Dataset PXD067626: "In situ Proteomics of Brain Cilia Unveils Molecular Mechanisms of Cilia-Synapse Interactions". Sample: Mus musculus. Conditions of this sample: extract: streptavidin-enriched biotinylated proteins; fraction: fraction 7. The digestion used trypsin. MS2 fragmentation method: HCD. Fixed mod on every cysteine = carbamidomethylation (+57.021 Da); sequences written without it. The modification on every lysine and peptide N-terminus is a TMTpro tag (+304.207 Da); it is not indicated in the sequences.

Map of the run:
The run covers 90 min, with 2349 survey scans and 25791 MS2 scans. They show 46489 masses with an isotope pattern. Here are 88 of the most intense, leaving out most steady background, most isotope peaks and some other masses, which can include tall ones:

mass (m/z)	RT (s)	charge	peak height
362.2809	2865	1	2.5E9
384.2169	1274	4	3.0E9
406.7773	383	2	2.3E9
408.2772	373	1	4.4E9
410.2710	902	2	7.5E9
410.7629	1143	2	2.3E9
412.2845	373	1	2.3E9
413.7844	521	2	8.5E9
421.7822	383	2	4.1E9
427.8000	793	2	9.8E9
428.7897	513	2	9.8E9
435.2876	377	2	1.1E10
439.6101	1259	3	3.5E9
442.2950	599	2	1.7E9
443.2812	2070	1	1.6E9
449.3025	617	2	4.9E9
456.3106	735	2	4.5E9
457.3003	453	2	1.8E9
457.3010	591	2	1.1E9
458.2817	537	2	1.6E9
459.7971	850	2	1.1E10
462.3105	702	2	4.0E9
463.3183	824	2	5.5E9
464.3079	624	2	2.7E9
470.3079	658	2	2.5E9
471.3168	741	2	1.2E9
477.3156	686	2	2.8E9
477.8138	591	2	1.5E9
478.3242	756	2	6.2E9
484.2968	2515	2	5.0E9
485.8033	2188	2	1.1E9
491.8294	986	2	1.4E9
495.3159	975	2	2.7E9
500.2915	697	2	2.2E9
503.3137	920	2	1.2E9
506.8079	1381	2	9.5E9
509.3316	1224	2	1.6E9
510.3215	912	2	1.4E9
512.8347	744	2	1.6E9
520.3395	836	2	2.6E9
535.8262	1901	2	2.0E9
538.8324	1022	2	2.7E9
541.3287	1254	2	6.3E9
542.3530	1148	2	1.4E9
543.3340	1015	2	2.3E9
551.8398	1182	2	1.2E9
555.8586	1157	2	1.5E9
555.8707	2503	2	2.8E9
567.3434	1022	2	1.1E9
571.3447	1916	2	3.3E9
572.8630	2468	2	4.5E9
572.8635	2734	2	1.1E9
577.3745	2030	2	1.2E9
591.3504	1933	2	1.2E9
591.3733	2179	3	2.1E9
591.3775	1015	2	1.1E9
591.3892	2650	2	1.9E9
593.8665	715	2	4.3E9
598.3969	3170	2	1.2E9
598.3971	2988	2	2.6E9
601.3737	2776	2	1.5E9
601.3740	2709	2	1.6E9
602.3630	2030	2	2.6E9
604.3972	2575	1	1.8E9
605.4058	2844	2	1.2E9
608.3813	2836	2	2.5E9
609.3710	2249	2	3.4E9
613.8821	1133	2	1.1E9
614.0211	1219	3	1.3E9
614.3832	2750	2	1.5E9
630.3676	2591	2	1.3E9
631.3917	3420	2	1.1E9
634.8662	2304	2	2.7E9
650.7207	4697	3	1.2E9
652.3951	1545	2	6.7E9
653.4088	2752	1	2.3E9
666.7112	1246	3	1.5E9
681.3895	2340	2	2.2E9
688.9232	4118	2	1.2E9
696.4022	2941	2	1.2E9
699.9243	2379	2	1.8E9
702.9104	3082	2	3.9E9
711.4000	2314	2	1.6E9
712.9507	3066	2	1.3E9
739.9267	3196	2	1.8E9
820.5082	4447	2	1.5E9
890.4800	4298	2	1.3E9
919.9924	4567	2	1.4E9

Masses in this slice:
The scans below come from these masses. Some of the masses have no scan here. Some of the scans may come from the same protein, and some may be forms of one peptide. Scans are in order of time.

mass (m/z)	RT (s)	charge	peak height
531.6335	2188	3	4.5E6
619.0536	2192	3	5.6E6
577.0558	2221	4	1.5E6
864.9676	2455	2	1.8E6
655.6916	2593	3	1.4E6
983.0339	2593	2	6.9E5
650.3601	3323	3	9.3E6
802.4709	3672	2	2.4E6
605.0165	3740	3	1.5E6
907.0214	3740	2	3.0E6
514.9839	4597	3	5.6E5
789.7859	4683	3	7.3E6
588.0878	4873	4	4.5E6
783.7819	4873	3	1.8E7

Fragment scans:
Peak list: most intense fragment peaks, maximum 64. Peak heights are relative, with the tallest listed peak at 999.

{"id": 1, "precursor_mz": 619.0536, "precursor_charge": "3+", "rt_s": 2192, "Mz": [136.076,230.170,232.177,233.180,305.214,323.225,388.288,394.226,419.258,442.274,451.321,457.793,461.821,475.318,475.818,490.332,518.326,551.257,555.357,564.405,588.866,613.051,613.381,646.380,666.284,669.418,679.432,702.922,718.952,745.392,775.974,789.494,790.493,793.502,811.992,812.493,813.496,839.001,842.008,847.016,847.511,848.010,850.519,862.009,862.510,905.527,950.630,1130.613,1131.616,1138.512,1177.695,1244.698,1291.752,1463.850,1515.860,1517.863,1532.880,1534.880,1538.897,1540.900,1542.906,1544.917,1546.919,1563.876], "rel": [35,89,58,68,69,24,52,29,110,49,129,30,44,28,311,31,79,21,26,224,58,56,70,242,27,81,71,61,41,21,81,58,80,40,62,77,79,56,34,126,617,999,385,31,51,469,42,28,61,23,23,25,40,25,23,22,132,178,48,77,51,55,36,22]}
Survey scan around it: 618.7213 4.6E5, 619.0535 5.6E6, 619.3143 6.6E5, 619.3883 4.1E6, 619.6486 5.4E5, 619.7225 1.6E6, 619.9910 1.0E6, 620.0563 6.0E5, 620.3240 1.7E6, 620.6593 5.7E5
Potential peptides:
1) NVKPEDIK: secure, 99%
From: Mitochondrial-processing peptidase subunit alpha (Pmpca, Q9DC61)
Annotated peaks:
- cleaved tag, 305.21
- b1, 419.26
- y1, 451.32
- b3++, 475.82
- a2, 490.33
- b2, 518.33
- y2, 564.41
- b5++, 588.87
- prec-H2O+++, 613.05
- prec-NH3+++, 613.38
- b6++, 646.38
- y6++, 669.42
- y3, 679.43
- b7++, 702.92
- y7++, 718.95
- y5, 905.53
- b3, 950.63
- b6, 1291.75

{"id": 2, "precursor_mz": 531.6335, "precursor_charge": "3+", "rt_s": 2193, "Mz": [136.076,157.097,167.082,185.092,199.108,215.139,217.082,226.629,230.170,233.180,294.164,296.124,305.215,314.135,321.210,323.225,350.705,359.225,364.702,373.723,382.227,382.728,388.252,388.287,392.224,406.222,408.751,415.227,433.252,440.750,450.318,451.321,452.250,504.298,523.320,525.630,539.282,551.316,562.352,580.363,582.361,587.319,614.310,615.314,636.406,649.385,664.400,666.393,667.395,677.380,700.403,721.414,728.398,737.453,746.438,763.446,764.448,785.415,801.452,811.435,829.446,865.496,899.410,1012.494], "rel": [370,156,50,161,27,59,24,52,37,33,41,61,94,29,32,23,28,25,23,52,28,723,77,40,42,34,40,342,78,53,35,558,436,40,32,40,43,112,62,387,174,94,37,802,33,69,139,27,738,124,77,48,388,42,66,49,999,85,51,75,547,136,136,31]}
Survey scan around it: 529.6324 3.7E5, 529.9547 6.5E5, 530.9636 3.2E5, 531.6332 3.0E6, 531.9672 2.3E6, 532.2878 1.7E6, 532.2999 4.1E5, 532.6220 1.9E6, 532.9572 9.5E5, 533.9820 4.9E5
Potential peptides:
1) M(+15.99)YLTPSEK: secure, 99%
From: Cytoplasmic FMR1-interacting protein 2 (Cyfip2, Q5SQX6) (or a close relative)
Annotated peaks:
- immonium Y, 136.08
- int. PS-CO, 157.10
- int. PS-H2O, 167.08
- int. PS, 185.09
- int. TP, 199.11
- int. LT, 215.14
- int. SE, 217.08
- int. PSE-H2O, 296.12
- cleaved tag, 305.22
- int. PSE, 314.14
- y4-H2O++, 373.72
- y4++, 382.73
- y5++, 433.25
- y1, 451.32
- b1, 452.25
- prec-H2O+++, 525.63
- b2-CH4SO, 551.32
- y2-H2O, 562.35
- y2, 580.36
- a2, 587.32
- b2, 615.31
- y3-H2O, 649.39
- b3-CH4SO, 664.40
- y3, 667.40
- a3, 700.40
- b3, 728.40
- y4-H2O, 746.44
- y4, 764.45
- a4, 801.45
- b4-H2O, 811.44
- b4, 829.45
- y5, 865.50

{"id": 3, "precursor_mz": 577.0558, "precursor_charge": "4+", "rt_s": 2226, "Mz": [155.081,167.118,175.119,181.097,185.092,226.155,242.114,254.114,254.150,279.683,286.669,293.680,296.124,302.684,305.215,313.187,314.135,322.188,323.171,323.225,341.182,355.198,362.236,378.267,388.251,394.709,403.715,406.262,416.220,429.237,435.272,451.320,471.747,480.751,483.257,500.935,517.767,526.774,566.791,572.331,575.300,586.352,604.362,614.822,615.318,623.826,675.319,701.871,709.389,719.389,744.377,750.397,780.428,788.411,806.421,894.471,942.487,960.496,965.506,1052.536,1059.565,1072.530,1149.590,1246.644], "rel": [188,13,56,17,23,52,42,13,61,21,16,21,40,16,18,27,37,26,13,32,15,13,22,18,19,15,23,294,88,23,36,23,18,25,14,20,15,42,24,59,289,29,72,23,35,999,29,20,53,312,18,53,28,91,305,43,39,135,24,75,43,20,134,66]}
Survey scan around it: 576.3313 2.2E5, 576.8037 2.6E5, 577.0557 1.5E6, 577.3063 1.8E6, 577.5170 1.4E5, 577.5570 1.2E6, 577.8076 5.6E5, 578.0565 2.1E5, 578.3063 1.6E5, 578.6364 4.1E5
Potential peptides:
1) TPTDSPGVPPSANAHHLFR: secure, 99%
From: Ribosomal protein S6 kinase alpha-2 (Rps6ka2, Q9WUT3)
Annotated peaks:
- int. PG, 155.08
- y1, 175.12
- int. SP, 185.09
- int. SPG, 242.11
- int. PGV, 254.15
- y4++, 286.67
- int. PTD-H2O, 296.12
- cleaved tag, 305.22
- int. PTD, 314.14
- y2, 322.19
- int. SPGV, 341.18
- y5++, 355.20
- a1, 378.27
- b1, 406.26
- y11+++, 416.22
- y3, 435.27
- y8++, 483.26
- y9-H2O++, 517.77
- y9++, 526.77
- y10-NH3++, 566.79
- y4, 572.33
- y10++, 575.30
- b3-H2O, 586.35
- b3, 604.36
- y11-H2O++, 614.82
- y11-NH3++, 615.32
- y11++, 623.83
- y13++, 701.87
- y5, 709.39
- b4, 719.39
- y14++, 750.40
- y6, 780.43
- b5-H2O, 788.41
- b5, 806.42
- y7, 894.47
- b7-H2O, 942.49
- b7, 960.50
- y8, 965.51
- y9, 1052.54
- b8, 1059.57
- y10, 1149.59
- y11, 1246.64

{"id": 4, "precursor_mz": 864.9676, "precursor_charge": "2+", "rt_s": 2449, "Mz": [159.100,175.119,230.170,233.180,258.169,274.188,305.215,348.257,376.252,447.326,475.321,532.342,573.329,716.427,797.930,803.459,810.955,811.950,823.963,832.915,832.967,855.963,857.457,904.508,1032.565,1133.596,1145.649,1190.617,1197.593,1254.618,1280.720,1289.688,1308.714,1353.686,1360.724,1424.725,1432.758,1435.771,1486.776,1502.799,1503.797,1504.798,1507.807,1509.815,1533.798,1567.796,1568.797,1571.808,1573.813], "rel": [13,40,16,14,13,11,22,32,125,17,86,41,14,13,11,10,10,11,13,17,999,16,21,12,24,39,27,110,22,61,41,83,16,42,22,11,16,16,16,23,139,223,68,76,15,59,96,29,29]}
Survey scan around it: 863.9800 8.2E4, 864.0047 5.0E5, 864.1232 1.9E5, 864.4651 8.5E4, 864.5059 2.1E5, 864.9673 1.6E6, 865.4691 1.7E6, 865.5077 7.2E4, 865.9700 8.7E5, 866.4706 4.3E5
Potential peptides:
1) AVGPSSTQLYM(+15.99)VR: secure, 99%
From: Cytoplasmic FMR1-interacting protein 2 (Cyfip2, Q5SQX6) (or a close relative)
Annotated peaks:
- y1, 175.12
- y2, 274.19
- cleaved tag, 305.22
- a1, 348.26
- b1, 376.25
- a2, 447.33
- b2, 475.32
- b3, 532.34
- b5, 716.43
- b6, 803.46
- prec-CH4SO++, 832.97
- prec-H2O++, 855.96
- b7, 904.51
- b8, 1032.57
- y10-CH4SO, 1133.60
- b9, 1145.65
- y11-CH4SO, 1190.62
- y10, 1197.59
- y11, 1254.62
- a10, 1280.72
- y12-CH4SO, 1289.69
- b10, 1308.71
- y12, 1353.69

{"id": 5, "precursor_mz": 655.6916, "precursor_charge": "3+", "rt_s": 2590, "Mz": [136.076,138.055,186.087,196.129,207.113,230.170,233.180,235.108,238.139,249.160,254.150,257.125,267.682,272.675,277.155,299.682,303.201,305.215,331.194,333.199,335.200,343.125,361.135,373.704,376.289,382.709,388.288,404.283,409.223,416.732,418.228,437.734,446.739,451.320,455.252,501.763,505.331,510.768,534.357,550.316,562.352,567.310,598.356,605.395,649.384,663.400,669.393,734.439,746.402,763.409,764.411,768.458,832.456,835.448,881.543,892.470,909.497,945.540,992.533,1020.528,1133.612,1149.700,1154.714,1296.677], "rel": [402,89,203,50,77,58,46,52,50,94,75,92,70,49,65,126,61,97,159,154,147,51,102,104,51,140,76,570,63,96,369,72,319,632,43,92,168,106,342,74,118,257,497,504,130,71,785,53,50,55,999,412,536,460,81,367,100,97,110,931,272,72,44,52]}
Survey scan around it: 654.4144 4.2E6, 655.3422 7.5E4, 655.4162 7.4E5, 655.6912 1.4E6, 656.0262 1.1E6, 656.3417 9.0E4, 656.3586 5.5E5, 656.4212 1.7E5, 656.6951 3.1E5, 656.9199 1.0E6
Potential peptides:
1) VTGSDAGQLYAM(+15.99)K: secure, 99%
From: Ribosomal protein S6 kinase alpha-2 (Rps6ka2, Q9WUT3)
Annotated peaks:
- immonium Y, 136.08
- int. GQ, 186.09
- int. YA-CO, 207.11
- int. YA, 235.11
- int. LY-CO, 249.16
- int. AGQ, 257.13
- y2-CH4SO++, 267.68
- int. LY, 277.16
- y2++, 299.68
- y3-CH4SO++, 303.20
- cleaved tag, 305.22
- y3++, 335.20
- int. TGSD, 361.14
- a1, 376.29
- b1, 404.28
- y4++, 416.73
- y1, 451.32
- b2, 505.33
- a3, 534.36
- b3, 562.35
- y2, 598.36
- y3-CH4SO, 605.40
- b4, 649.38
- y3, 669.39
- b5-H2O, 746.40
- b5, 764.41
- y4-CH4SO, 768.46
- y4, 832.46
- b6, 835.45
- y5-CH4SO, 881.54
- b7, 892.47
- y5, 945.54
- a8, 992.53
- b8, 1020.53
- b9, 1133.61
- b10, 1296.68

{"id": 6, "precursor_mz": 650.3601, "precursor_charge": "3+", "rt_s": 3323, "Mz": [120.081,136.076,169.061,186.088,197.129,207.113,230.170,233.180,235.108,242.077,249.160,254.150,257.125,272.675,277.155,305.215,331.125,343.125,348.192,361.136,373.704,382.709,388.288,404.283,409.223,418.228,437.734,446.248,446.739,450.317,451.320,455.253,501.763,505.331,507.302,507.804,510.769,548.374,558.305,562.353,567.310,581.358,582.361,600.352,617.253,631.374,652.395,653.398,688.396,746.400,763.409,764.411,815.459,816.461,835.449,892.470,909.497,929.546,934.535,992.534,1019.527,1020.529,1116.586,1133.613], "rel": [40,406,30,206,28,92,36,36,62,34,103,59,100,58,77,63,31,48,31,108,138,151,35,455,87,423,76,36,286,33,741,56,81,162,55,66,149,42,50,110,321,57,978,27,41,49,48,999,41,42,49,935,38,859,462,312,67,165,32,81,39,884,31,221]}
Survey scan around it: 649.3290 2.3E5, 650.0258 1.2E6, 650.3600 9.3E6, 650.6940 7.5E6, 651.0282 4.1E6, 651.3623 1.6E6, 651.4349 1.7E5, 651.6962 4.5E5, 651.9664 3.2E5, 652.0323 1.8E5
Compared with scan 5, the neutral mass is about 15.99 Da lighter. Shared peaks include scan 5's b2, b3, b5, b6, b7, b8, b9 and y1. Shifted by that mass: that scan's y2 to 582.36, y3 to 653.40, y4 to 816.46, y5 to 929.55.
Potential peptides:
1) VTGSDAGQLYAMK: secure, 99%
From: Ribosomal protein S6 kinase alpha-2 (Rps6ka2, Q9WUT3)
Annotated peaks:
- immonium Y, 136.08
- int. GQ, 186.09
- int. YA-CO, 207.11
- int. YA, 235.11
- int. LY-CO, 249.16
- int. AGQ, 257.13
- int. LY, 277.16
- cleaved tag, 305.22
- int. GSDA, 331.13
- int. LYA, 348.19
- int. TGSD, 361.14
- b1, 404.28
- y1, 451.32
- b2, 505.33
- b3, 562.35
- y2, 582.36
- b4-H2O, 631.37
- y3, 653.40
- b5-H2O, 746.40
- b5, 764.41
- y4, 816.46
- b6, 835.45
- b7, 892.47
- y5, 929.55
- a8, 992.53
- b8, 1020.53
- b9-NH3, 1116.59
- b9, 1133.61

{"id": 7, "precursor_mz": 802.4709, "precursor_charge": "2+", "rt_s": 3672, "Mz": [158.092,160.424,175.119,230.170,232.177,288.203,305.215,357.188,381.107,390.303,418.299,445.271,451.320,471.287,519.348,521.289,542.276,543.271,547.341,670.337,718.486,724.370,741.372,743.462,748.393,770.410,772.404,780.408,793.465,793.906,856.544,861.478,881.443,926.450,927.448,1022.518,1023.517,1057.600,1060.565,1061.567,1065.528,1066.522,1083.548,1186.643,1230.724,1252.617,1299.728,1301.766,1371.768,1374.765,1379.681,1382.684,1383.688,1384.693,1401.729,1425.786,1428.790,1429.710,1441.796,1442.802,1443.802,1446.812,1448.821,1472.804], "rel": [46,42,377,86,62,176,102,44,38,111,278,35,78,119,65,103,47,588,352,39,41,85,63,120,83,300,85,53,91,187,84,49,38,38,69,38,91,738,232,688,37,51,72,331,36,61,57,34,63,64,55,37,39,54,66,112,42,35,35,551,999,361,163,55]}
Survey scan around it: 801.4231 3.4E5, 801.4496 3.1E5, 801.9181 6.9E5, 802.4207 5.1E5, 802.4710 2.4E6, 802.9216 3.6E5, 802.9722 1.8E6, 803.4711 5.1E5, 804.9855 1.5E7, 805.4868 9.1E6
Potential peptides:
1) LEPVLSSSLAQR: secure, 99%
From: Ribosomal protein S6 kinase alpha-2 (Rps6ka2, Q9WUT3)
Annotated peaks:
- y1-NH3, 158.09
- y1, 175.12
- cleaved tag, 305.22
- y3-NH3, 357.19
- a1, 390.30
- b1, 418.30
- a2, 519.35
- b2, 547.34
- b4, 743.46
- y7, 748.39
- prec-H2O++, 793.47
- b5, 856.54
- y8, 861.48
- y10, 1057.60
- y11, 1186.64
- b9, 1230.72
- b10, 1301.77

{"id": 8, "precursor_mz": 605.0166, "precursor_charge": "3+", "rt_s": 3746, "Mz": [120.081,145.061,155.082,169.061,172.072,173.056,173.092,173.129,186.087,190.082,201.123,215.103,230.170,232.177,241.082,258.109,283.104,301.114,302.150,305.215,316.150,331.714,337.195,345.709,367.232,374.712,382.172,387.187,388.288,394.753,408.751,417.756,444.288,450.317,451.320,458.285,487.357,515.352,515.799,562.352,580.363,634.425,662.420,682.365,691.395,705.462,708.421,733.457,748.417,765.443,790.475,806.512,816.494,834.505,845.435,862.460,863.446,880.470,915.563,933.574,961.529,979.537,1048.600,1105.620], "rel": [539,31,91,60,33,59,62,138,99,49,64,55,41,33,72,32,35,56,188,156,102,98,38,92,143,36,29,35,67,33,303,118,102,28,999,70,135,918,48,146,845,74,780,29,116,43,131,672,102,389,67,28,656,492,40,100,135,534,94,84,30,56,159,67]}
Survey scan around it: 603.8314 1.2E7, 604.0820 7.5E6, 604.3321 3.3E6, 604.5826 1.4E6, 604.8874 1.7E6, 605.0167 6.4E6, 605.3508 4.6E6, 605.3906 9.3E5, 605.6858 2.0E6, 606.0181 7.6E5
Potential peptides:
1) PIFATVDGQEK: secure, 99%
From: Mitochondrial-processing peptidase subunit alpha (Pmpca, Q9DC61)
Annotated peaks:
- immonium F, 120.08
- int. DG-CO, 145.06
- int. AT-H2O, 155.08
- int. DG, 173.06
- int. AT, 173.09
- int. TV-CO, 173.13
- int. GQ, 186.09
- int. TV, 201.12
- int. VD, 215.10
- int. QE, 258.11
- int. DGQ, 301.11
- cleaved tag, 305.22
- int. TVD, 316.15
- y3-H2O++, 345.71
- y4-NH3++, 374.71
- int. ATVD, 387.19
- y1, 451.32
- a2, 487.36
- b2, 515.35
- y2-H2O, 562.35
- y2, 580.36
- a3, 634.43
- b3, 662.42
- y3-NH3, 691.40
- a4, 705.46
- y3, 708.42
- b4, 733.46
- y4-NH3, 748.42
- y4, 765.44
- a5, 806.51
- b5-H2O, 816.49
- b5, 834.51
- y5-H2O, 862.46
- y5-NH3, 863.45
- y5, 880.47
- b6-H2O, 915.56
- b6, 933.57
- y6-H2O, 961.53
- y6, 979.54
- b7, 1048.60
- b8, 1105.62

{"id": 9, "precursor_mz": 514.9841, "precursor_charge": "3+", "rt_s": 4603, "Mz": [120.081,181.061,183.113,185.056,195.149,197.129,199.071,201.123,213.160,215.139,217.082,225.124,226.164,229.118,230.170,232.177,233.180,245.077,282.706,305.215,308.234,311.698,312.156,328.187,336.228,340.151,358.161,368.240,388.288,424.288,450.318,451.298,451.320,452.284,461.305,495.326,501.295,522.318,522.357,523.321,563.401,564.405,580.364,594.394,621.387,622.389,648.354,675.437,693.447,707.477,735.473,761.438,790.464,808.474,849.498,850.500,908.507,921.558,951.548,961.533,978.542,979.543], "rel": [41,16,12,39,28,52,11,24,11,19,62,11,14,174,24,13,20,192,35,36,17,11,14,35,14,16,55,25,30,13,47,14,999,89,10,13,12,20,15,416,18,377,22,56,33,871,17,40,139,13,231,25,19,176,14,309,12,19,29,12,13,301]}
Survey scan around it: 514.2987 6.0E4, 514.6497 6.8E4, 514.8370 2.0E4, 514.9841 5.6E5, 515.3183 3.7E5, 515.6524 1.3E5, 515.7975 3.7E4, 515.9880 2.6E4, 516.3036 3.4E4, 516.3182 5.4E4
Potential peptides:
1) FAVLDELK: secure, 99%
From: Cytoplasmic FMR1-interacting protein 2 (Cyfip2, Q5SQX6) (or a close relative)
Annotated peaks:
- immonium F, 120.08
- int. LD-CO, 201.12
- int. VL, 213.16
- int. DE-CO, 217.08
- y1++, 226.16
- int. LD, 229.12
- int. DE, 245.08
- y2++, 282.71
- cleaved tag, 305.22
- int. VLD, 328.19
- int. LDE-H2O, 340.15
- int. LDE, 358.16
- a1, 424.29
- y1, 451.32
- b1, 452.28
- a2, 495.33
- b2, 523.32
- y2, 564.41
- a3, 594.39
- b3, 622.39
- y3-H2O, 675.44
- y3, 693.45
- a4, 707.48
- b4, 735.47
- y4-H2O, 790.46
- y4, 808.47
- b5, 850.50
- y5, 921.56
- a6, 951.55
- b6-H2O, 961.53
- b6, 979.54

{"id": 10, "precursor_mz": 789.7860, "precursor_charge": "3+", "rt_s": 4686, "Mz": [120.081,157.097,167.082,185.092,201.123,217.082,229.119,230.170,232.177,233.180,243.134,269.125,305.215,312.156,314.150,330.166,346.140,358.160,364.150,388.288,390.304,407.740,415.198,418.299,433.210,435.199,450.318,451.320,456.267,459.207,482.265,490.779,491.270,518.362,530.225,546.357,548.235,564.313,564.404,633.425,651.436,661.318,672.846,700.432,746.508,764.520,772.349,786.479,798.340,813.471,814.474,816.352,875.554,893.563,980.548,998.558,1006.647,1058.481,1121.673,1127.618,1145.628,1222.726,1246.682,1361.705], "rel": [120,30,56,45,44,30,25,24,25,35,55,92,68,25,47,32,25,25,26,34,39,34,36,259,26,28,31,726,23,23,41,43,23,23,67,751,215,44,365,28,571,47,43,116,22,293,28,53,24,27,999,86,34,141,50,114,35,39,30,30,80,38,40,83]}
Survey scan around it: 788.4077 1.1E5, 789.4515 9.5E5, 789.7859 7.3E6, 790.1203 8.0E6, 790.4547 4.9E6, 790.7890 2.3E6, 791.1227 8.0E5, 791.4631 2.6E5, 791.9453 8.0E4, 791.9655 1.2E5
Potential peptides:
1) IQPGNPSFTDLELSLK: secure, 99%
From: AP complex subunit beta (Ap1b1, Q8CC13)
Annotated peaks:
- immonium F, 120.08
- int. PS-CO, 157.10
- int. PS-H2O, 167.08
- int. PS, 185.09
- int. LS, 201.12
- int. TD, 217.08
- int. DL, 229.12
- int. LE, 243.13
- int. PGN, 269.13
- cleaved tag, 305.22
- int. TDL-H2O, 312.16
- int. TDL, 330.17
- int. FTD-H2O, 346.14
- int. DLE, 358.16
- int. FTD, 364.15
- a1, 390.30
- b1, 418.30
- int. PSFT, 433.21
- y1, 451.32
- int. TDLE, 459.21
- a2, 518.36
- b2, 546.36
- int. PSFTD, 548.24
- y2, 564.40
- y3-H2O, 633.43
- y3, 651.44
- int. PSFTDL, 661.32
- b4, 700.43
- y4-H2O, 746.51
- y4, 764.52
- a5, 786.48
- b5, 814.47
- y5-H2O, 875.55
- y5, 893.56
- b7-H2O, 980.55
- b7, 998.56
- y6, 1006.65
- y7, 1121.67
- b8-H2O, 1127.62
- b8, 1145.63
- y8, 1222.73
- b9, 1246.68
- b10, 1361.71

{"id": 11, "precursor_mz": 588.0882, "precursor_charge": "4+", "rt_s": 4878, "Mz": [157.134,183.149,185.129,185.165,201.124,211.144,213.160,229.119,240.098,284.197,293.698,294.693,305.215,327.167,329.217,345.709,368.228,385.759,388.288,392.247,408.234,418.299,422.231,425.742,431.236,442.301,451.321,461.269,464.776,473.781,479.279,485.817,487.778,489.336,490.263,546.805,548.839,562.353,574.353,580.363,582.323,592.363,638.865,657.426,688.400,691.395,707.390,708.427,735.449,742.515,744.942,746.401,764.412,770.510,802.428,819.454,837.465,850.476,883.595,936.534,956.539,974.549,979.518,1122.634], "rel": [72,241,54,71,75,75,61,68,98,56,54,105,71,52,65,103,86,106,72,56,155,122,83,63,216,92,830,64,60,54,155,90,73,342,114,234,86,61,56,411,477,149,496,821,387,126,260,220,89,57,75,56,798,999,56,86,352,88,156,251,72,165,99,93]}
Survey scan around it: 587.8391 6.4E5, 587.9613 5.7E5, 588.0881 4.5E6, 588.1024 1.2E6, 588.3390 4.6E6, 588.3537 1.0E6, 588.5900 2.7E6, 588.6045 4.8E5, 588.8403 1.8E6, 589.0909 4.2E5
Potential peptides:
1) SSLDGPIVLAIEDFHK: secure, 99%
From: Cytoplasmic FMR1-interacting protein 2 (Cyfip2, Q5SQX6)
Annotated peaks:
- int. LA-CO, 157.13
- int. PI-CO, 183.15
- int. LA, 185.13
- int. IV-CO, 185.17
- int. SL, 201.12
- int. PI, 211.14
- int. IV, 213.16
- int. LD, 229.12
- int. VLA, 284.20
- y2++, 294.69
- cleaved tag, 305.22
- y3++, 368.23
- b1, 392.25
- y4++, 425.74
- y1, 451.32
- b2-H2O, 461.27
- b2, 479.28
- y5++, 490.26
- y6++, 546.81
- b3-H2O, 574.35
- y7++, 582.32
- b3, 592.36
- y8++, 638.87
- y9++, 688.40
- b4, 707.39
- y3, 735.45
- y10++, 744.94
- b5-H2O, 746.40
- b5, 764.41
- y4, 850.48
- b7-H2O, 956.54
- b7, 974.55
- y5, 979.52

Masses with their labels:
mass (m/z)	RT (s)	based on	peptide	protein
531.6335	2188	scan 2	M(+15.99)YLTPSEK	Cyfip2 (or a close relative)
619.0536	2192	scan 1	NVKPEDIK	Pmpca
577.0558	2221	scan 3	TPTDSPGVPPSANAHHLFR	Rps6ka2
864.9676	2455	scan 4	AVGPSSTQLYM(+15.99)VR	Cyfip2 (or a close relative)
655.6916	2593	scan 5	VTGSDAGQLYAM(+15.99)K	Rps6ka2
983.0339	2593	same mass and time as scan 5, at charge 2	VTGSDAGQLYAM(+15.99)K	Rps6ka2
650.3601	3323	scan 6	VTGSDAGQLYAMK	Rps6ka2
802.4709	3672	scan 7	LEPVLSSSLAQR	Rps6ka2
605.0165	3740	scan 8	PIFATVDGQEK	Pmpca
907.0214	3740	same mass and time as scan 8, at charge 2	PIFATVDGQEK	Pmpca
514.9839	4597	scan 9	FAVLDELK	Cyfip2 (or a close relative)
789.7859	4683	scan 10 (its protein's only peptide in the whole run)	IQPGNPSFTDLELSLK	Ap1b1 (rests on one peptide)
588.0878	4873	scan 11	SSLDGPIVLAIEDFHK	Cyfip2
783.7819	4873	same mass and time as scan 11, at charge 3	SSLDGPIVLAIEDFHK	Cyfip2

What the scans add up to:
- Scans 1 and 8: 2 peptides of Mitochondrial-processing peptidase subunit alpha (Pmpca, Q9DC61). These scans cover residues 53-63 and 470-477 of its 524 residues.
- Scans 2, 4, 9 and 11: 4 peptides of Cytoplasmic FMR1-interacting protein 2 (Cyfip2, Q5SQX6). These scans cover residues 168-175, 253-260, 550-562 and 581-596 of its 1253 residues. 3 of the peptides could also come from a close relative.
- Scans 3, 5, 6 and 7: 3 peptides of Ribosomal protein S6 kinase alpha-2 (Rps6ka2, Q9WUT3). These scans cover residues 79-91, 356-374 and 711-722 of its 733 residues.